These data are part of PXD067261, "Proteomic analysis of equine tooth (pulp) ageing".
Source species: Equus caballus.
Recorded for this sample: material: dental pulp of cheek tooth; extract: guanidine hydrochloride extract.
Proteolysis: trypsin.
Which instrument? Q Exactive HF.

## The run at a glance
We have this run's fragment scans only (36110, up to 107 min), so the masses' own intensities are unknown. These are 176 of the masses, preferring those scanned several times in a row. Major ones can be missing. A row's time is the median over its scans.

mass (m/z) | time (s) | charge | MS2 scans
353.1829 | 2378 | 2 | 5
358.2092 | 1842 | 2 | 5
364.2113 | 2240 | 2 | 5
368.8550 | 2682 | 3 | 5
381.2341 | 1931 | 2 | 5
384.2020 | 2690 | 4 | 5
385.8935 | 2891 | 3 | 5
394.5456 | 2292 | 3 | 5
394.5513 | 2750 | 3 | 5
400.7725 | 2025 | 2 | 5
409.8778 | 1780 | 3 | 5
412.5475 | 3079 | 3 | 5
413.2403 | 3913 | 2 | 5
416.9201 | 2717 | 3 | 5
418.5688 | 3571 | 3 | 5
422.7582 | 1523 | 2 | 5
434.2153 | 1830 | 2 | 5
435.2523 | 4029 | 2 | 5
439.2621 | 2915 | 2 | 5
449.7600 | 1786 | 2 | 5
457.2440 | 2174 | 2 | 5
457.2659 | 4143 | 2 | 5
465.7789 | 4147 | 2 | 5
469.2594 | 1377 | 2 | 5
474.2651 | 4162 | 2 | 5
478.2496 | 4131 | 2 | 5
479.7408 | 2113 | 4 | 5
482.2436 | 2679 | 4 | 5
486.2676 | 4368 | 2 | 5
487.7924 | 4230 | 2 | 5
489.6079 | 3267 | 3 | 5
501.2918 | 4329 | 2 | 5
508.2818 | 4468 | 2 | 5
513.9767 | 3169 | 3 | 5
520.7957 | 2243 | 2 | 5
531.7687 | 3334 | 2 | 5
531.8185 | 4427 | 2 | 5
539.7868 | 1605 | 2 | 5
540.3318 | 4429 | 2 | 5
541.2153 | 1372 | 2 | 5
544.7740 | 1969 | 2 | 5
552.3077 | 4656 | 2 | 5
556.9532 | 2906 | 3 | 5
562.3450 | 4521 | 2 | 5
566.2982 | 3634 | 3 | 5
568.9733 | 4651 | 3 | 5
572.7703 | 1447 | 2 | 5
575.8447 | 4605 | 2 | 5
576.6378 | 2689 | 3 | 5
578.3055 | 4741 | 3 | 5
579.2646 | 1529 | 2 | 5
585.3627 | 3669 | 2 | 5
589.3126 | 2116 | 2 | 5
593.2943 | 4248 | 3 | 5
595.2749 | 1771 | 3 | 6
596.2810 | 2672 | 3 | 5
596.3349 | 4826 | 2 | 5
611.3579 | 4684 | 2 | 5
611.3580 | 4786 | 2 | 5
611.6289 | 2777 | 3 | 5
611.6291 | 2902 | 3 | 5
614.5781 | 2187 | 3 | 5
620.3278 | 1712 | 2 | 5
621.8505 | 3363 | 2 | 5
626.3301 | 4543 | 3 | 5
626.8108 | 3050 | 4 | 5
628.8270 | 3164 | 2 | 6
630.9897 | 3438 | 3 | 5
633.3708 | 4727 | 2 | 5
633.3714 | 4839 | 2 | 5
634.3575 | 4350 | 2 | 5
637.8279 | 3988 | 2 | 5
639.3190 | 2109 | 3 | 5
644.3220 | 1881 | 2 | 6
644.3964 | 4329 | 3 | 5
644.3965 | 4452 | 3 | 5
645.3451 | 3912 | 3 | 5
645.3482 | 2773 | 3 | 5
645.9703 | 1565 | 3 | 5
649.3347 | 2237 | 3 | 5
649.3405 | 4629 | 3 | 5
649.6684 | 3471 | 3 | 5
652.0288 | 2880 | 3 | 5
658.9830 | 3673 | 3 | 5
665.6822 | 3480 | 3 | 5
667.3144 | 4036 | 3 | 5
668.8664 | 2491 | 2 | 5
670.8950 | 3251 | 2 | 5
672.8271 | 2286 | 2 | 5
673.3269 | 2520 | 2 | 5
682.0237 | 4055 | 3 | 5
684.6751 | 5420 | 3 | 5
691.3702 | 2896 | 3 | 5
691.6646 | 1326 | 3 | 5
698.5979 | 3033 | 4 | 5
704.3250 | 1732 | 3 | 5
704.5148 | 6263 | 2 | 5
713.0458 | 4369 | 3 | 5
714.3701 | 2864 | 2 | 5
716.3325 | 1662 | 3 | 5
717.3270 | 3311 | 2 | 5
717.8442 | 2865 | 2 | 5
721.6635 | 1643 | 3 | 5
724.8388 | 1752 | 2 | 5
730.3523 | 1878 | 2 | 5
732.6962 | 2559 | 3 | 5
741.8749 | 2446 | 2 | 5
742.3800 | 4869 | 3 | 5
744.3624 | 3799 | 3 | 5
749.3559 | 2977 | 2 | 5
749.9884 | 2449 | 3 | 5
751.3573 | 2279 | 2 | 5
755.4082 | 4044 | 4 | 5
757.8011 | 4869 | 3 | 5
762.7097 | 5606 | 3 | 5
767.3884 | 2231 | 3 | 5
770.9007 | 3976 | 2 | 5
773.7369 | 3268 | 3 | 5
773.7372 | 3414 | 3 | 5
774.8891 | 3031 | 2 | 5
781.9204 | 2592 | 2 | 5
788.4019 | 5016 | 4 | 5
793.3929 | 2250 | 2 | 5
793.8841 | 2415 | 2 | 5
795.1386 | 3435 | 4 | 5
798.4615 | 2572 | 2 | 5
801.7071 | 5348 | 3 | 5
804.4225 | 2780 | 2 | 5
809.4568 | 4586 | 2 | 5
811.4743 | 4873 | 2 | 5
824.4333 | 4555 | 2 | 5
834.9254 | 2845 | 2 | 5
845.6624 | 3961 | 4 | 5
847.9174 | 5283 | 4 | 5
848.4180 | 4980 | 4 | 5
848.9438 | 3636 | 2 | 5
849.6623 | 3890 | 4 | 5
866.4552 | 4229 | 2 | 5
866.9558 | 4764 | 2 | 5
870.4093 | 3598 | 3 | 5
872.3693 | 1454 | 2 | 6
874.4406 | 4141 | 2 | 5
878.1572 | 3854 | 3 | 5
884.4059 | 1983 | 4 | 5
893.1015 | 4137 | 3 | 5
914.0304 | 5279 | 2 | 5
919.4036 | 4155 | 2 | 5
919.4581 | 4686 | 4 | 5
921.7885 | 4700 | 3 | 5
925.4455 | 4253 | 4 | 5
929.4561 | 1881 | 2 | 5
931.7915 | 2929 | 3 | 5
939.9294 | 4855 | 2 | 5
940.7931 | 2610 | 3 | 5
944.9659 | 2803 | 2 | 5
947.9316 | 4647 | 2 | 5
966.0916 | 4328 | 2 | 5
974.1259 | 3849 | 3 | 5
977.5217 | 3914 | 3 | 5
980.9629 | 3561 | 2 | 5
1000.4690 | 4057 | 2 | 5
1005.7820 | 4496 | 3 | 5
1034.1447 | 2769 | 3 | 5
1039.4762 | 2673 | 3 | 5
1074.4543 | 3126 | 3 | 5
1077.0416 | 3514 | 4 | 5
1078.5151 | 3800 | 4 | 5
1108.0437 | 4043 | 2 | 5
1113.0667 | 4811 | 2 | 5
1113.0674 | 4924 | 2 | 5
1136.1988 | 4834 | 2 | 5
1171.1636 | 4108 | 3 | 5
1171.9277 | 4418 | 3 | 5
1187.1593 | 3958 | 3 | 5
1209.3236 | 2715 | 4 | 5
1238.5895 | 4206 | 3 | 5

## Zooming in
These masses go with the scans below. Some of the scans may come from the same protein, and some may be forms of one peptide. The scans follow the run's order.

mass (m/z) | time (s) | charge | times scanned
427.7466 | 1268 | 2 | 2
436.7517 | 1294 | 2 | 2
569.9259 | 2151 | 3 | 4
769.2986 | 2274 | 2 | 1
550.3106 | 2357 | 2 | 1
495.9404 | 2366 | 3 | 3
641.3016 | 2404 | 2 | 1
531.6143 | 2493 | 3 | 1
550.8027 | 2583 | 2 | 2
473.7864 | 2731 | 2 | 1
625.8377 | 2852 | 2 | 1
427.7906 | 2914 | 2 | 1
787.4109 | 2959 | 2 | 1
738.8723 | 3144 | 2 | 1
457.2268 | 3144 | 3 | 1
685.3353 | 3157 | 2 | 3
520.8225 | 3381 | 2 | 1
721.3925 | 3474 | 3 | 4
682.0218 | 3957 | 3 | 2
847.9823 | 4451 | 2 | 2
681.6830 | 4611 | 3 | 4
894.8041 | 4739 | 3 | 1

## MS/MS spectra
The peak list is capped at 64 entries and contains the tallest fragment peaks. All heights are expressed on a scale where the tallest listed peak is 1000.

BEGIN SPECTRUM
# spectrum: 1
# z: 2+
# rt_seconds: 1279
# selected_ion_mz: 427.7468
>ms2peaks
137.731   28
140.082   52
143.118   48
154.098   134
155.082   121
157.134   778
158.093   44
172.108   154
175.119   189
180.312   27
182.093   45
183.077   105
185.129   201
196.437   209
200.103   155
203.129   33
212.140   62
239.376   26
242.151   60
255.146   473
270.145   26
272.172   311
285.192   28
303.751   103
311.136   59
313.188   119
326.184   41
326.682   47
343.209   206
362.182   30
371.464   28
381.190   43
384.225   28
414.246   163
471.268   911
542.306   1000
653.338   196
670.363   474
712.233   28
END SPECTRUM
Labelled peaks: a2 at 157.134; y1-17 at 158.093; QA-28 internal at 172.108; y1 at 175.119; b2 at 185.129; QA internal at 200.103; LQ internal at 242.151; y2-17 at 255.146; y2 at 272.172; a3 at 285.192; b3 at 313.188; y3-17 at 326.184; y3 at 343.209; b4 at 384.225; y4 at 414.246; y5 at 471.268; y6 at 542.306; y7-17 at 653.338; y7 at 670.363
Interpretation: ALQAGAAPR
Assignment confidence: 0.99
Source protein: Pentraxin-related protein PTX3 (PTX3, A0A9L0S9C2)

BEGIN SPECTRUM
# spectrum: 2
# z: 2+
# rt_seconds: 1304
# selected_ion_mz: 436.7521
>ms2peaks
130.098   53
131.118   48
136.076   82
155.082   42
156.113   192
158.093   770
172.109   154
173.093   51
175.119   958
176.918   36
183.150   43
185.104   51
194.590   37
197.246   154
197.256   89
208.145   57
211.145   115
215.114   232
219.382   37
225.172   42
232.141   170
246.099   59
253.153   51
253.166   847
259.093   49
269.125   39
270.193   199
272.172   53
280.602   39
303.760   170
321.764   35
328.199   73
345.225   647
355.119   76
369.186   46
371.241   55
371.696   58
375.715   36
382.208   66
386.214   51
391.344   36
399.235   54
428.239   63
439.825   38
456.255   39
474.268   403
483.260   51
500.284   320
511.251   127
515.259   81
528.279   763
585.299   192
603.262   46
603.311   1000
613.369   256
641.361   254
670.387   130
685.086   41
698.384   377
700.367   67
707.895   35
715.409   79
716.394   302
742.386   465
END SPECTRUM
Labelled peaks: y1-17 at 158.093; y1 at 175.119; y2-17 at 215.114; y2 at 232.141; b2-17 at 253.166; EE internal at 259.093; b2 at 270.193; y3-17 at 328.199; y3 at 345.225; a3 at 371.241; y6-17^2+ at 371.696; b3-17 at 382.208; b3 at 399.235; precursor-17^2+ at 428.239; y4-18 at 456.255; y4 at 474.268; a4 at 500.284; b4-17 at 511.251; b4 at 528.279; y5-18 at 585.299; y5 at 603.311; a5 at 613.369; b5 at 641.361; a6 at 670.387; b6 at 698.384; y6-17 at 742.386
Interpretation: LREELGR
Assignment confidence: 0.98
Source protein: Pentraxin-related protein PTX3 (PTX3, A0A9L0S9C2)

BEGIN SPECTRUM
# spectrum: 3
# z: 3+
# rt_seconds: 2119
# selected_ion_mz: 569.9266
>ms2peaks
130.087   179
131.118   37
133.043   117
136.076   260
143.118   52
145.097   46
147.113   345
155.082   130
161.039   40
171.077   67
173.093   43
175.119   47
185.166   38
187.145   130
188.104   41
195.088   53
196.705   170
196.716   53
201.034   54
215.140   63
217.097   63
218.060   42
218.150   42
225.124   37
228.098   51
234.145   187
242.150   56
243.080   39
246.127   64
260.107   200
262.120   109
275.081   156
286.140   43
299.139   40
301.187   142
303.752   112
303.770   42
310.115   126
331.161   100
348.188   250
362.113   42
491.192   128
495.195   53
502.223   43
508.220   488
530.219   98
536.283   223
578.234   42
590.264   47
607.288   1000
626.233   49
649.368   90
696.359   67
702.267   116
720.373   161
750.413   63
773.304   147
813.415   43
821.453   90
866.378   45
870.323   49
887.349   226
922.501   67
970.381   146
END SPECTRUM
Labelled peaks: y1-17 at 130.087; Imm-C(cam) at 133.043; y1 at 147.113; TI-28 internal at 187.145; HG internal at 195.088; TI internal at 215.140; y2 at 234.145; VC(cam) internal at 260.107; b2 at 262.120; C(cam)N internal at 275.081; HGD internal at 310.115; y3-17 at 331.161; y3 at 348.188; C(cam)NS internal at 362.113; y4-17 at 491.192; a4 at 502.223; y4 at 508.220; b4 at 530.219; y5-17 at 590.264; y5 at 607.288; b6 at 702.267; y6 at 720.373; b7 at 773.304; b8-17 at 870.323; b8 at 887.349; b9-18 at 970.381
Interpretation: FNMHGDANTIVC(cam)NSK
Assignment confidence: 0.99
Source protein: Galectin (A0A9L0RP68)
Further peaks fit a co-eluting peptide: GC(cam)TATLGNFAK (2+, m/z 570.28): b2 at 218.060; y2 at 218.150; y5 at 536.283; y6 at 649.368; y7 at 750.413; y8 at 821.453; y9 at 922.501

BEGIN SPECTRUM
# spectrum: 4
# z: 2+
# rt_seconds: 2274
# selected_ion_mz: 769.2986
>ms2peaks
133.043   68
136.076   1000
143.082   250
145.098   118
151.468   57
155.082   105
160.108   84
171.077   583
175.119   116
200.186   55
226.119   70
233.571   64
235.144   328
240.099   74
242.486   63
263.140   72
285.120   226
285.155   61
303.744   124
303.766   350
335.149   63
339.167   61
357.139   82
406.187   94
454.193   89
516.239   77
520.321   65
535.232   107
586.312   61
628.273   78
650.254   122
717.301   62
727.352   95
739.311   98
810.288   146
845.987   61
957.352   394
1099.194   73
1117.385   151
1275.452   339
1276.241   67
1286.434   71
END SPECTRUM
Labelled peaks: Imm-C(cam) at 133.043; Imm-Y at 136.076; y1 at 175.119; a2 at 235.144; b2 at 263.140; y2 at 335.149; y3 at 406.187; y4 at 535.232; y5 at 650.254; y6 at 810.288; y7 at 957.352; y8 at 1117.385; y10 at 1275.452
Interpretation: VYGTC(cam)FC(cam)DEAC(cam)R
Assignment confidence: 0.99
Source protein: Somatomedin B and thrombospondin type 1 domain containing (SBSPON, A0A9L0TI04)

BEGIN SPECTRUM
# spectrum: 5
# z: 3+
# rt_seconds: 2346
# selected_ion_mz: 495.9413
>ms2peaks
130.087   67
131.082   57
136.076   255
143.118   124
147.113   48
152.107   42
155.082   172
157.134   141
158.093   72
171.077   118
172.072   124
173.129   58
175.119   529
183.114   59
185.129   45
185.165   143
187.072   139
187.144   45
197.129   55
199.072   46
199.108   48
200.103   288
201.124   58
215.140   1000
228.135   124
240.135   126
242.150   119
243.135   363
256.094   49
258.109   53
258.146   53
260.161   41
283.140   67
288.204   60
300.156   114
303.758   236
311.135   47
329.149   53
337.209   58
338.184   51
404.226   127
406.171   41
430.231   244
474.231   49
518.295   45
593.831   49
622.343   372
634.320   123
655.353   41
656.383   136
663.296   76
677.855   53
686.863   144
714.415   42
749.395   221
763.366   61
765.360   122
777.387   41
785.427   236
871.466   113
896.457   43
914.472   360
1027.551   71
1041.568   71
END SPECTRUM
Labelled peaks: AL-28 internal at 157.134; y1-17 at 158.093; y1 at 175.119; AL internal at 185.129; EG internal at 187.072; GAA internal at 200.103; a2 at 215.140; b2 at 243.135; EGA internal at 258.109; b3 at 300.156; EGAA internal at 329.149; y5^2+ at 337.209; y3 at 404.226; y10^2+ at 593.831; y11^2+ at 622.343; y5-17 at 656.383; y12-18^2+ at 677.855; y12^2+ at 686.863; y6-17 at 785.427; y7-17 at 914.472; y8-17 at 1027.551
Interpretation: LEGAALEELRQTR
Assignment confidence: 0.99
Source protein: Pentraxin-related protein PTX3 (PTX3, A0A9L0S9C2)

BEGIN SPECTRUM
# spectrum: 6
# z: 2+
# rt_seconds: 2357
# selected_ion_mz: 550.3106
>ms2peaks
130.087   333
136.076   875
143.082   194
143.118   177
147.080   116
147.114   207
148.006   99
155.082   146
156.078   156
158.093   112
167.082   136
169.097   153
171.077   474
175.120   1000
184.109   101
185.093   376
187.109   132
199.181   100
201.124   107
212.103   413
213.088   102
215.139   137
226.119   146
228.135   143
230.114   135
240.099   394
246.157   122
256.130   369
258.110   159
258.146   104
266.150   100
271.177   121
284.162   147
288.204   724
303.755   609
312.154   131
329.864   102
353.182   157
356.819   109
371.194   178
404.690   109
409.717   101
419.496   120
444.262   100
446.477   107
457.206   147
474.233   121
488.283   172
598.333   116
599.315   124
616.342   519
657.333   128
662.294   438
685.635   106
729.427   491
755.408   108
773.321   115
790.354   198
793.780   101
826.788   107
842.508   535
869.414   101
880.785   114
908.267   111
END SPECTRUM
Labelled peaks: y1-17 at 158.093; y1 at 175.120; a2 at 230.114; b2-18 at 240.099; b2 at 258.110; y2-17 at 271.177; y2 at 288.204; b3-18 at 353.182; b3 at 371.194; y4 at 488.283; y5-18 at 598.333; y5-17 at 599.315; y5 at 616.342; y6 at 729.427; y7 at 842.508
Interpretation: QELIQAEIR
Assignment confidence: 0.99
Source protein: Aminoacyl tRNA synthetase complex interacting multifunctional protein 1 (AIMP1, A0A9L0SAW2)

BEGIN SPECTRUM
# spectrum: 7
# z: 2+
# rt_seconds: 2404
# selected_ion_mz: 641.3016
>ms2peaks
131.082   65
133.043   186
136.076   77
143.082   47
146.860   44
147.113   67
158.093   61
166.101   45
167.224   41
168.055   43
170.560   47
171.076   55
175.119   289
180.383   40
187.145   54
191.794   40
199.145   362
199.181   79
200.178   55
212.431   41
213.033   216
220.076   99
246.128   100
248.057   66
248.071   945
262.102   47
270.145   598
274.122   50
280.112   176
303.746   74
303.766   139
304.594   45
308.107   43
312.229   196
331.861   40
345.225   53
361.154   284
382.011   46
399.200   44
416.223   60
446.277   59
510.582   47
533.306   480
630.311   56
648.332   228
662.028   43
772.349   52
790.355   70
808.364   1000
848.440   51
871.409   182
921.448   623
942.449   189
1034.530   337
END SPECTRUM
Labelled peaks: Imm-C(cam) at 133.043; y1-17 at 158.093; y1 at 175.119; a2 at 220.076; C(cam)L-28 internal at 246.128; b2 at 248.071; C(cam)L internal at 274.122; y3 at 345.225; b3 at 361.154; y4 at 446.277; y5 at 533.306; y6 at 648.332; y7-18 at 790.355; y7 at 808.364; y8 at 921.448; y9 at 1034.530
Interpretation: SC(cam)LIC(cam)DSTGLR
Assignment confidence: 0.99
Source protein: Collagen type IV alpha 1 chain (COL4A1, A0A9L0SYP8)

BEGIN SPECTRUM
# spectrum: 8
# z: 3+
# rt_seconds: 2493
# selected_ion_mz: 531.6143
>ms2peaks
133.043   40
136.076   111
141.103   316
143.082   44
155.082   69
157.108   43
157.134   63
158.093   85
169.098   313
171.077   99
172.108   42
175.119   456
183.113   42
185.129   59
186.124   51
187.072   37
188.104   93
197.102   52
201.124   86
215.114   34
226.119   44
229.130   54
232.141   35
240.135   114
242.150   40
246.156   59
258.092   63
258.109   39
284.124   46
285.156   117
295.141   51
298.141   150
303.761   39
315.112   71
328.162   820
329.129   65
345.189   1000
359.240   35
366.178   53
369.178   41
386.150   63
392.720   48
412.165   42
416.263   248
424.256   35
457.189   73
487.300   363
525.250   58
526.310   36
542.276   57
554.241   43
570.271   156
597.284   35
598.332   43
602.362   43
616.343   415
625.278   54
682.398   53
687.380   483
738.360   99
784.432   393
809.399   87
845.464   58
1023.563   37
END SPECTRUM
Labelled peaks: Imm-C(cam) at 133.043; y1-18 at 157.108; a2 at 157.134; y1-17 at 158.093; y1 at 175.119; b2 at 185.129; AGP internal at 226.119; y2-17 at 229.130; APA internal at 240.135; b3 at 242.150; y2 at 246.156; EAG internal at 258.109; PAE internal at 298.141; GPC(cam) internal at 315.112; PC(cam)A internal at 329.129; y3 at 359.240; APAE internal at 369.178; AGPC(cam) internal at 386.150; y8^2+ at 392.720; y4 at 416.263; y5 at 487.300; a6 at 542.276; b6 at 570.271; y6-18 at 598.332; y6 at 616.343; y7 at 687.380; b8 at 738.360; y8 at 784.432; b9 at 809.399; y11 at 1023.563
Interpretation: LAGPC(cam)APAAPAEAGLAR
Assignment confidence: 0.99
Source protein: Pentraxin-related protein PTX3 (PTX3, A0A9L0S9C2)

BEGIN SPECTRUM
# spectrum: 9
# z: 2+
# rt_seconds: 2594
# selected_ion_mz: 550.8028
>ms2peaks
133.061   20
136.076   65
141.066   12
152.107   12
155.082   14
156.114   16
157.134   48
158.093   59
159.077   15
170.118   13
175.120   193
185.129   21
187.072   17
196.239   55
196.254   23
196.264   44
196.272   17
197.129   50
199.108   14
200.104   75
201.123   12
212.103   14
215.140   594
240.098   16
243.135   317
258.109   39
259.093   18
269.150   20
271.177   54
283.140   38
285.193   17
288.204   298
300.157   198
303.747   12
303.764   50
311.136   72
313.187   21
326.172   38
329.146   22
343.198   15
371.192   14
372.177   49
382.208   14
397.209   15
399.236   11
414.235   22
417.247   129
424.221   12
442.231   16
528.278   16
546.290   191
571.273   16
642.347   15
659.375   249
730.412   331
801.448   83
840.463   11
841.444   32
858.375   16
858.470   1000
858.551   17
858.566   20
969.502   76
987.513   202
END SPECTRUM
Relative to scan 5, this peptide measures about 385.21 Da lighter. Recurring here: that scan's b2, b3 and y1.
Labelled peaks: AL-28 internal at 157.134; y1-17 at 158.093; EG-28 internal at 159.077; y1 at 175.120; AL internal at 185.129; EG internal at 187.072; GAA internal at 200.104; a2 at 215.140; EGA-18 internal at 240.098; b2 at 243.135; EGA internal at 258.109; EE internal at 259.093; y2-17 at 271.177; y2 at 288.204; b3 at 300.157; GAAL internal at 313.187; EGAA internal at 329.146; a4 at 343.198; b4 at 371.192; LEE internal at 372.177; y3-18 at 399.236; a5 at 414.235; y3 at 417.247; b5-18 at 424.221; b5 at 442.231; y4-18 at 528.278; y4 at 546.290; y5-17 at 642.347; y5 at 659.375; y6 at 730.412; y7 at 801.448; y8-18 at 840.463; y8-17 at 841.444; y8 at 858.470; y9-18 at 969.502; y9 at 987.513
Interpretation: LEGAALEELR
Assignment confidence: 0.99
Source protein: Pentraxin-related protein PTX3 (PTX3, A0A9L0S9C2)

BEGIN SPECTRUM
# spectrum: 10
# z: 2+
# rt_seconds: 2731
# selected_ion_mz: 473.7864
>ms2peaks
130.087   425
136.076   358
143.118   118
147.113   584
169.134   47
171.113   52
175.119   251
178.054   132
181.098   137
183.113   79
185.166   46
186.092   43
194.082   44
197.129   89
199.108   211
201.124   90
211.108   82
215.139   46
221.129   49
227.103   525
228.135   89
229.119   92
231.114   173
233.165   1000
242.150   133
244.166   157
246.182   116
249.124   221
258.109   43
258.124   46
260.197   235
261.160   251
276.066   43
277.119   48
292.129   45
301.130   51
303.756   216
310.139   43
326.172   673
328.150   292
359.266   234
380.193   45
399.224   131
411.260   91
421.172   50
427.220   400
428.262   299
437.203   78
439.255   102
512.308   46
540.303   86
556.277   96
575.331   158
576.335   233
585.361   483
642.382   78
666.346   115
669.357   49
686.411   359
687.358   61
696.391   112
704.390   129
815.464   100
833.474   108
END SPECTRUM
Labelled peaks: y1-17 at 130.087; y1 at 147.113; a2 at 233.165; y2 at 260.197; b2 at 261.160; TPE-18 internal at 310.139; PEV internal at 326.172; TPE internal at 328.150; y3 at 359.266; TPEV internal at 427.220; PEVI internal at 439.255; y5 at 585.361; b6-18 at 669.357; y6 at 686.411; y7-18 at 815.464; y7 at 833.474
Interpretation: LFTPEVIK
Assignment confidence: 0.99
Source protein: Malic enzyme (ME2, A0A9L0S922)

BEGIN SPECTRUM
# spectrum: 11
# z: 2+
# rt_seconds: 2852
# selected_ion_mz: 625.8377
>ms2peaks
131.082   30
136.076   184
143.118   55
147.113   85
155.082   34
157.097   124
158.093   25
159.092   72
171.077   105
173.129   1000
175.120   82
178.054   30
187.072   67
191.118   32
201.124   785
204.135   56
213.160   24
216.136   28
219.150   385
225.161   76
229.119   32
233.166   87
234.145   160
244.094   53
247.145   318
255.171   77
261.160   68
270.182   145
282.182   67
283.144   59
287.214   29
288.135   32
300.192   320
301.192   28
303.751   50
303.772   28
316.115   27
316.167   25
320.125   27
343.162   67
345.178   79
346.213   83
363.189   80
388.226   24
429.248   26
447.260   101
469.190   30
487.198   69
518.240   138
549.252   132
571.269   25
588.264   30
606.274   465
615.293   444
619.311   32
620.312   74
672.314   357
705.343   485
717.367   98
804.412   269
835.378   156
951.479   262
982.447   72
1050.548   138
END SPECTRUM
Labelled peaks: y1 at 147.113; VG internal at 157.097; a2 at 173.129; GE internal at 187.072; b2 at 201.124; IV internal at 213.160; y2-18 at 216.136; VF-28 internal at 219.150; y2 at 234.145; GGE internal at 244.094; VF internal at 247.145; b3-18 at 282.182; b3 at 300.192; GEE internal at 316.115; VGGE internal at 343.162; y3-18 at 345.178; VFV internal at 346.213; y3 at 363.189; b4-18 at 429.248; b4 at 447.260; y5 at 549.252; y6-18 at 588.264; y6 at 606.274; y7 at 705.343; y8 at 804.412; y9 at 951.479; y10 at 1050.548
Interpretation: SIVFVVGGEESK
Assignment confidence: 0.99
Source protein: Pentraxin-related protein PTX3 (PTX3, A0A9L0S9C2)

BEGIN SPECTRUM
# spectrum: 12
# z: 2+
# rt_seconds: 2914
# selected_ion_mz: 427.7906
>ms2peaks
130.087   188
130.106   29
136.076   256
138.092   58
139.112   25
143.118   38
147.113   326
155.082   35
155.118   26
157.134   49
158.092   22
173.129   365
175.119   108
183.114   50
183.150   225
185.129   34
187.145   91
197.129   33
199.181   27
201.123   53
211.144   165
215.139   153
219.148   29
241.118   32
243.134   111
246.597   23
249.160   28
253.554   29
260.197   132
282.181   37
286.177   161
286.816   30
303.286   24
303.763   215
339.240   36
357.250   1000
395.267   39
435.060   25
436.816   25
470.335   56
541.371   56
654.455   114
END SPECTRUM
Labelled peaks: y1-17 at 130.087; y1 at 147.113; LA-28 internal at 157.134; a2 at 173.129; b2-18 at 183.114; IP-28 internal at 183.150; LA internal at 185.129; TL-28 internal at 187.145; TL-18 internal at 197.129; b2 at 201.123; IP internal at 211.144; TL internal at 215.139; y2 at 260.197; AIP internal at 282.181; TLA internal at 286.177; y3-18 at 339.240; y3 at 357.250; LAIP internal at 395.267; y4 at 470.335; y5 at 541.371; y6 at 654.455
Interpretation: VTLAIPLK
Assignment confidence: 0.99
Source protein: Integrin alpha-4 (ITGA4, A0A9L0S500)

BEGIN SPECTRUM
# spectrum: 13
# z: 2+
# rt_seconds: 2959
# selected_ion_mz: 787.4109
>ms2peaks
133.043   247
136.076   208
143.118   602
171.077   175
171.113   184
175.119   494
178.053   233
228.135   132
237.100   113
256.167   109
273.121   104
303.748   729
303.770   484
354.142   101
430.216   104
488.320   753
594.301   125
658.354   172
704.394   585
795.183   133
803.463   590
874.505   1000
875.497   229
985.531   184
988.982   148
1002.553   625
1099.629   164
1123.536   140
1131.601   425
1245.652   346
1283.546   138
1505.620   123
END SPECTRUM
Labelled peaks: a2 at 143.118; b2 at 171.113; y1 at 175.119; b3 at 228.135; GTN internal at 273.121; y4 at 488.320; y6 at 704.394; y7 at 803.463; y8 at 874.505; y9-17 at 985.531; y9 at 1002.553; y10 at 1131.601; y11 at 1245.652
Interpretation: GIGTNEQAVTDVLTR
Assignment confidence: 0.90
Source protein: Annexin (LOC100052045, A0A5F5Q0A5)

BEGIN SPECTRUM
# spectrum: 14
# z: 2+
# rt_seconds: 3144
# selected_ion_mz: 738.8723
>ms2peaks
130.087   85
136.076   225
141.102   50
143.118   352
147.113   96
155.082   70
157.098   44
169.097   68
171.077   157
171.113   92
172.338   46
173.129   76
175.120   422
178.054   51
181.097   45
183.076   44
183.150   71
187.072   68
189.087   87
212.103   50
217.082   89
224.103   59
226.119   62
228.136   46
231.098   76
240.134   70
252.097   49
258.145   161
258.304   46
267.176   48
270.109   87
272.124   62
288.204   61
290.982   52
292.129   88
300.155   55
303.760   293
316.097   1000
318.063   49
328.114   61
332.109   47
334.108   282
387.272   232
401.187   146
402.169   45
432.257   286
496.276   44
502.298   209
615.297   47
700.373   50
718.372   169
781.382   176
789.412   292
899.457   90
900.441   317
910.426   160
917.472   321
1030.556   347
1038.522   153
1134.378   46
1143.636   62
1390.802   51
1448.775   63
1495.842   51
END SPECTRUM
Labelled peaks: y1 at 175.120; b2 at 187.072; TD-28 internal at 189.087; TD internal at 217.082; b3-64 at 270.109; y2 at 288.204; b3-18 at 316.097; TDD internal at 332.109; b3 at 334.108; y3 at 387.272; b5-64 at 496.276; y4 at 502.298; y6 at 718.372; y7 at 789.412; y8-18 at 899.457; y8-17 at 900.441; y8 at 917.472; y9 at 1030.556; y10 at 1143.636
Interpretation: EGM(ox)LLQATDDVLR
Assignment confidence: 0.99
Source protein: Pentraxin-related protein PTX3 (PTX3, A0A9L0S9C2)
Further peaks fit a co-eluting peptide: GLSEDTTEETLKESFDGSIR (3+, m/z 738.69): b2 at 171.113; b3 at 258.145; y4 at 432.257; y7 at 781.382; y8 at 910.426; y9 at 1038.522

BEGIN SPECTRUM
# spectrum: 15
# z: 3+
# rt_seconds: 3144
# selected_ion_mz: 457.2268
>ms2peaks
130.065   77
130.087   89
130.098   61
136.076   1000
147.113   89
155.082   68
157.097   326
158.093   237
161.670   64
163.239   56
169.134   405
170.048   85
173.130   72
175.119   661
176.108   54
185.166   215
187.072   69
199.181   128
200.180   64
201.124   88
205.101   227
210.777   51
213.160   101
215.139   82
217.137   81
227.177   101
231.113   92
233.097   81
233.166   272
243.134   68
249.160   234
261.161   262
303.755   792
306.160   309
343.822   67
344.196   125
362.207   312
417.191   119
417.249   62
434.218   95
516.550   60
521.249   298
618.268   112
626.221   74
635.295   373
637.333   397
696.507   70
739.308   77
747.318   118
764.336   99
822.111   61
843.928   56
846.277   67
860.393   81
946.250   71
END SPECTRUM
Labelled peaks: y1-17 at 158.093; y1 at 175.119; a2 at 233.166; b2 at 261.161; y2 at 306.160; b3-18 at 344.196; b3 at 362.207; y3-17 at 417.191; y3 at 434.218; y4 at 521.249; y5-17 at 618.268; y5 at 635.295; y6 at 764.336; y7-17 at 860.393
Interpretation: LFTMLENSQMR
Assignment confidence: 0.99
Source protein: Pentraxin-related protein PTX3 (PTX3, A0A9L0S9C2)

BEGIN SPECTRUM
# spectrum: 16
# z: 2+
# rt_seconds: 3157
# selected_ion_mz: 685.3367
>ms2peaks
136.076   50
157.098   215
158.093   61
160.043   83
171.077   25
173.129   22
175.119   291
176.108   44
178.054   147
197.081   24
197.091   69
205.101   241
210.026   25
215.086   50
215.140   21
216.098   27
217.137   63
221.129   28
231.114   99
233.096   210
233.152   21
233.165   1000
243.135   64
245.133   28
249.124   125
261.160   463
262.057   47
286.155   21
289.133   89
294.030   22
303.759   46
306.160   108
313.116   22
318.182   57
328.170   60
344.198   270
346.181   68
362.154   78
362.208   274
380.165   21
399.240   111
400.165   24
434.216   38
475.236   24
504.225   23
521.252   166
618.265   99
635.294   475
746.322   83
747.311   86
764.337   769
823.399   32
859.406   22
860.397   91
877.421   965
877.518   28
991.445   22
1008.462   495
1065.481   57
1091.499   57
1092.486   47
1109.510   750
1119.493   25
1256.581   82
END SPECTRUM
The same neutral mass as scan 15, in a different charge state and at about the same time. Recurring here: that scan's b2, b3, y1, y2, y3, y4, y5 and y6.
Labelled peaks: y1-17 at 158.093; y1 at 175.119; TM-28 internal at 205.101; TM-18 internal at 215.086; LE-28 internal at 215.140; SQ internal at 216.098; ML-28 internal at 217.137; FT-28 internal at 221.129; FT-18 internal at 231.114; TM internal at 233.096; a2 at 233.165; LE internal at 243.135; ML internal at 245.133; FT internal at 249.124; b2 at 261.160; y2-17 at 289.133; y2 at 306.160; TML-18 internal at 328.170; b3-18 at 344.198; TML internal at 346.181; FTM-18 internal at 362.154; b3 at 362.208; FTM internal at 380.165; y3 at 434.216; b4-18 at 475.236; y4-17 at 504.225; y4 at 521.252; y5-17 at 618.265; y5 at 635.294; y6-18 at 746.322; y6-17 at 747.311; y6 at 764.337; y7-18 at 859.406; y7-17 at 860.397; y7 at 877.421; y8 at 1008.462; y9-18 at 1091.499; y9-17 at 1092.486; y9 at 1109.510; y10 at 1256.581
Interpretation: LFTMLENSQMR
Assignment confidence: 0.99
Source protein: Pentraxin-related protein PTX3 (PTX3, A0A9L0S9C2)

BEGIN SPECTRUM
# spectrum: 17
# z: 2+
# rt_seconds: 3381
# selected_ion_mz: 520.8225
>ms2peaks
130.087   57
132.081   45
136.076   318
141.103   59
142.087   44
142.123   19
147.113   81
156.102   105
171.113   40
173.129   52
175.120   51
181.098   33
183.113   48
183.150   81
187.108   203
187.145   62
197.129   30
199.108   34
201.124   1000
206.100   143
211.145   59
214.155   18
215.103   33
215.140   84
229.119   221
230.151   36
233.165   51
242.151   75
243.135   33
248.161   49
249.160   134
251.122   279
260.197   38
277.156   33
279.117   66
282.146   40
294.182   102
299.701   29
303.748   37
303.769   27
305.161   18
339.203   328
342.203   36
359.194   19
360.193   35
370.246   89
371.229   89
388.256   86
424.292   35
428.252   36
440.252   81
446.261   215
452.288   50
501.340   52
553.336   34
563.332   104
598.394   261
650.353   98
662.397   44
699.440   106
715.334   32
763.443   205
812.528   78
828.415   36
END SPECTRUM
Labelled peaks: y1-17 at 130.087; y1 at 147.113; a2 at 201.124; b2 at 229.119; y2 at 260.197; y5^2+ at 299.701; PIQ internal at 339.203; b3 at 342.203; y3-18 at 370.246; y3-17 at 371.229; y3 at 388.256; TPIQ internal at 440.252; PIQI internal at 452.288; y4 at 501.340; y5 at 598.394; y6 at 699.440; b7-18 at 763.443; y7 at 812.528
Interpretation: DILTPIQIK
Assignment confidence: 0.99
Source protein: Integrin alpha-4 (ITGA4, A0A9L0S500)

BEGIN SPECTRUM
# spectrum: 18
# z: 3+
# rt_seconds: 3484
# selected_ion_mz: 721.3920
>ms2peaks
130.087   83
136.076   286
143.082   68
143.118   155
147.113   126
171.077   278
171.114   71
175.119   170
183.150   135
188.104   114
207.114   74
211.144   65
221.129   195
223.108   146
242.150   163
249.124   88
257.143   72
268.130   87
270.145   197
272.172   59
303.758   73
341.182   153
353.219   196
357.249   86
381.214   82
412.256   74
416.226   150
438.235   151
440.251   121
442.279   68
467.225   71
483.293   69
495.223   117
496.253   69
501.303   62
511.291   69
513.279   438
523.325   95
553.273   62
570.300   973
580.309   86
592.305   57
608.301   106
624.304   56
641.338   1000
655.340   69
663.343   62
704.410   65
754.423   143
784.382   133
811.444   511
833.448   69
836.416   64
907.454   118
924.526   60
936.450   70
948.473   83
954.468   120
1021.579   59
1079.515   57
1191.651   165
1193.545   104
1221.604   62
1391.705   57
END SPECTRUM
Labelled peaks: y1-17 at 130.087; y1 at 147.113; y5-17^2+ at 268.130; y3 at 381.214; b4 at 412.256; y4 at 438.235; b6-17 at 624.304
Interpretation: ALVQNDTLLQVKGTGANGSFK picked at isotope +1
Assignment confidence: 0.35
Not ruled out: (carb)-QIQELVEAIVLPMNHKEK, 0.10; none of these, 0.55
Different peptides fit this precursor.

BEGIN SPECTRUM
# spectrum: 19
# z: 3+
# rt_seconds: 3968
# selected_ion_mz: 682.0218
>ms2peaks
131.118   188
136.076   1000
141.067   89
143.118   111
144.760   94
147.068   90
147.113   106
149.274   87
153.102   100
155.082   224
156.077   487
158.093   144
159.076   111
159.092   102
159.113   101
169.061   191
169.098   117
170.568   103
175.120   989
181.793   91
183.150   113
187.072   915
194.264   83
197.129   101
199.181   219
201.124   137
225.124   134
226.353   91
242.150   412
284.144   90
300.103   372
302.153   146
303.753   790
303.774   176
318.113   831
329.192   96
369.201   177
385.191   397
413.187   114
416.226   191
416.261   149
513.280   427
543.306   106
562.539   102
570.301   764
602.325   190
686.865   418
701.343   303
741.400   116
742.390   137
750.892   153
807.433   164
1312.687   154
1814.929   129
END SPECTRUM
Labelled peaks: y1-17 at 158.093; a2 at 159.076; b2-18 at 169.061; y1 at 175.120; b2 at 187.072; b3-18 at 300.103; GML internal at 302.153; b3 at 318.113; b4-18 at 413.187; y3 at 416.261; y9^2+ at 543.306; y5 at 602.325; y12^2+ at 686.865; y6-17 at 741.400; y13^2+ at 750.892; y14^2+ at 807.433
Interpretation: EGMLLQATDDVLRGELQR
Assignment confidence: 0.99
Source protein: Pentraxin-related protein PTX3 (PTX3, A0A9L0S9C2)

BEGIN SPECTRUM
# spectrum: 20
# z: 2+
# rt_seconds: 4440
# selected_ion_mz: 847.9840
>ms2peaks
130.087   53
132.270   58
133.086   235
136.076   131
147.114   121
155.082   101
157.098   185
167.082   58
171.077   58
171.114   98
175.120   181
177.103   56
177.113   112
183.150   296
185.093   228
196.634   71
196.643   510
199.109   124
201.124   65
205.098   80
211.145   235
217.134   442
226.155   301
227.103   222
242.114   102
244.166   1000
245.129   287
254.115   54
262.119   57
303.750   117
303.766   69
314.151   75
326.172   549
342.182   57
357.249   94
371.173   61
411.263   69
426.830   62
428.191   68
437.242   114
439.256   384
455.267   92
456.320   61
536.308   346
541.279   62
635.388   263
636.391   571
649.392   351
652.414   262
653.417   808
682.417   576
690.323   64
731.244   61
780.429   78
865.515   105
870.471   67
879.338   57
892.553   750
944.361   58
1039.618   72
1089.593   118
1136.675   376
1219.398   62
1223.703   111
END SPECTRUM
Labelled peaks: y1-17 at 130.087; y1 at 147.114; b2 at 171.114; y2-18 at 226.155; GPS internal at 242.114; y2 at 244.166; GFG internal at 262.119; PEV internal at 326.172; PFP internal at 342.182; y3 at 357.249; PLPE internal at 437.242; LPEV internal at 439.256; PFPL internal at 455.267; y4 at 456.320; PLPEV internal at 536.308; b6-18 at 541.279; PLPEVL internal at 649.392; y6 at 682.417; y8 at 892.553; y9 at 1039.618; y10 at 1136.675; y11 at 1223.703
Interpretation: IGFGPSPFPLPEVLPK
Assignment confidence: 0.99
Source protein: Neurofilament heavy polypeptide (NEFH, A0A9L0T7X1)

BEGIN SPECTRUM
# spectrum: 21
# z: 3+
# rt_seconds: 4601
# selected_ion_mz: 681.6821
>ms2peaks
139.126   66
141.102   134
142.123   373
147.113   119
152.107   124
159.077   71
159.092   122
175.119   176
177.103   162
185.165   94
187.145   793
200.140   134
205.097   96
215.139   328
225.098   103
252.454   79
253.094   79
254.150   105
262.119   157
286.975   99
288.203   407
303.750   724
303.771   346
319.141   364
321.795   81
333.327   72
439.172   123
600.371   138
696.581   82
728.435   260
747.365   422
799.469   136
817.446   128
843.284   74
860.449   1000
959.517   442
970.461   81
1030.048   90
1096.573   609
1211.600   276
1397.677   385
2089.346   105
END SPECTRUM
Labelled peaks: TG internal at 159.077; Imm-W at 159.092; y1 at 175.119; GF-28 internal at 177.103; a2 at 187.145; GF internal at 205.097; b2 at 215.139; DH-28 internal at 225.098; DH internal at 253.094; b3-18 at 254.150; FN internal at 262.119; y2 at 288.203; GFN internal at 319.141; WDH internal at 439.172; y6 at 747.365; y7 at 860.449; y8 at 959.517; y9 at 1096.573; y10 at 1211.600; y11 at 1397.677
Interpretation: LTGFNIWDHVLSNEEIR
Assignment confidence: 0.99
Source protein: Pentraxin-related protein PTX3 (PTX3, A0A9L0S9C2)

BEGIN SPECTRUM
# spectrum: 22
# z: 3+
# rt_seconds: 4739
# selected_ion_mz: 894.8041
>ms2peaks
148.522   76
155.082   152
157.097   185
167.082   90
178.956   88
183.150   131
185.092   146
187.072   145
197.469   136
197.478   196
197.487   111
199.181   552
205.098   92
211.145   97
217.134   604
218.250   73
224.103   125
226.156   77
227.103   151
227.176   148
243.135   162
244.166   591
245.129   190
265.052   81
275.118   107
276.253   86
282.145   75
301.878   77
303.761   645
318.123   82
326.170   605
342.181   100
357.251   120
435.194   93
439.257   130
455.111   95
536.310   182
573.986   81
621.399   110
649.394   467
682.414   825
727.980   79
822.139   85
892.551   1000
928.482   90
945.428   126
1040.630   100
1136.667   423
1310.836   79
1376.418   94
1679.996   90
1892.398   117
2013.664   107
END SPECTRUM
Labelled peaks: a2 at 199.181; y2-18 at 226.156; b2 at 227.176; y2 at 244.166; PSP internal at 282.145; PEV internal at 326.170; PFP internal at 342.181; y3 at 357.251; LPEV internal at 439.257; PLPEV internal at 536.310; PLPEVL internal at 649.394; y6 at 682.414; y8 at 892.551; y10 at 1136.667
Interpretation: LLEGEEC(cam)RIGFGPSPFPLPEVLPK picked at isotope +1
Assignment confidence: 0.90
Source protein: Neurofilament heavy polypeptide (NEFH, A0A9L0T7X1)

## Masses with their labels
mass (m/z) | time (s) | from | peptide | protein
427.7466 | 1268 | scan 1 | ALQAGAAPR | PTX3
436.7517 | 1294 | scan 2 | LREELGR | PTX3
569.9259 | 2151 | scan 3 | FNMHGDANTIVC(cam)NSK | Galectin (A0A9L0RP68)
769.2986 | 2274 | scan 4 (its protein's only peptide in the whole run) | VYGTC(cam)FC(cam)DEAC(cam)R | SBSPON (rests on one peptide)
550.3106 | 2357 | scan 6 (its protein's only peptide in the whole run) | QELIQAEIR | AIMP1 (rests on one peptide)
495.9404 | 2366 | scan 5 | LEGAALEELRQTR | PTX3
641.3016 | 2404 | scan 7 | SC(cam)LIC(cam)DSTGLR | COL4A1
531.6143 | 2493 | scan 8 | LAGPC(cam)APAAPAEAGLAR | PTX3
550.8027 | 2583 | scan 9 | LEGAALEELR | PTX3
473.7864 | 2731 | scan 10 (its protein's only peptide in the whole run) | LFTPEVIK | ME2 (rests on one peptide)
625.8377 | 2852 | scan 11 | SIVFVVGGEESK | PTX3
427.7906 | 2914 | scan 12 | VTLAIPLK | ITGA4
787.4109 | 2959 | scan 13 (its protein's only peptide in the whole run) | GIGTNEQAVTDVLTR | Annexin (A0A5F5Q0A5) (rests on one peptide)
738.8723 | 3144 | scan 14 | EGM(ox)LLQATDDVLR | PTX3
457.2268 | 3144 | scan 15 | LFTMLENSQMR | PTX3
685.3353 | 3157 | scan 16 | LFTMLENSQMR | PTX3
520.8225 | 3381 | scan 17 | DILTPIQIK | ITGA4
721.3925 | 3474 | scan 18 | ALVQNDTLLQVKGTGANGSFK picked at isotope +1 (only a guess) | -
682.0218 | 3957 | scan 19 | EGMLLQATDDVLRGELQR | PTX3
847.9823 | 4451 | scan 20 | IGFGPSPFPLPEVLPK | NEFH
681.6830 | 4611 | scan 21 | LTGFNIWDHVLSNEEIR | PTX3
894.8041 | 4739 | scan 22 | LLEGEEC(cam)RIGFGPSPFPLPEVLPK picked at isotope +1 | NEFH

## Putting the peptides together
- Scans 1, 2, 5, 8, 9, 11, 14, 15, 16, 19 and 21: 10 peptides of Pentraxin-related protein PTX3 (PTX3, A0A9L0S9C2). These scans cover residues 59-94, 99-115, 134-146, 151-159, 230-241 and 319-335 of its 367 residues.
- Scans 12 and 17: 2 peptides of Integrin alpha-4 (ITGA4, A0A9L0S500). These scans cover residues 570-578 and 764-771 of its 1033 residues.
- Scans 20 and 22: 2 peptides of Neurofilament heavy polypeptide (NEFH, A0A9L0T7X1). These scans cover residues 405-428 of its 1075 residues.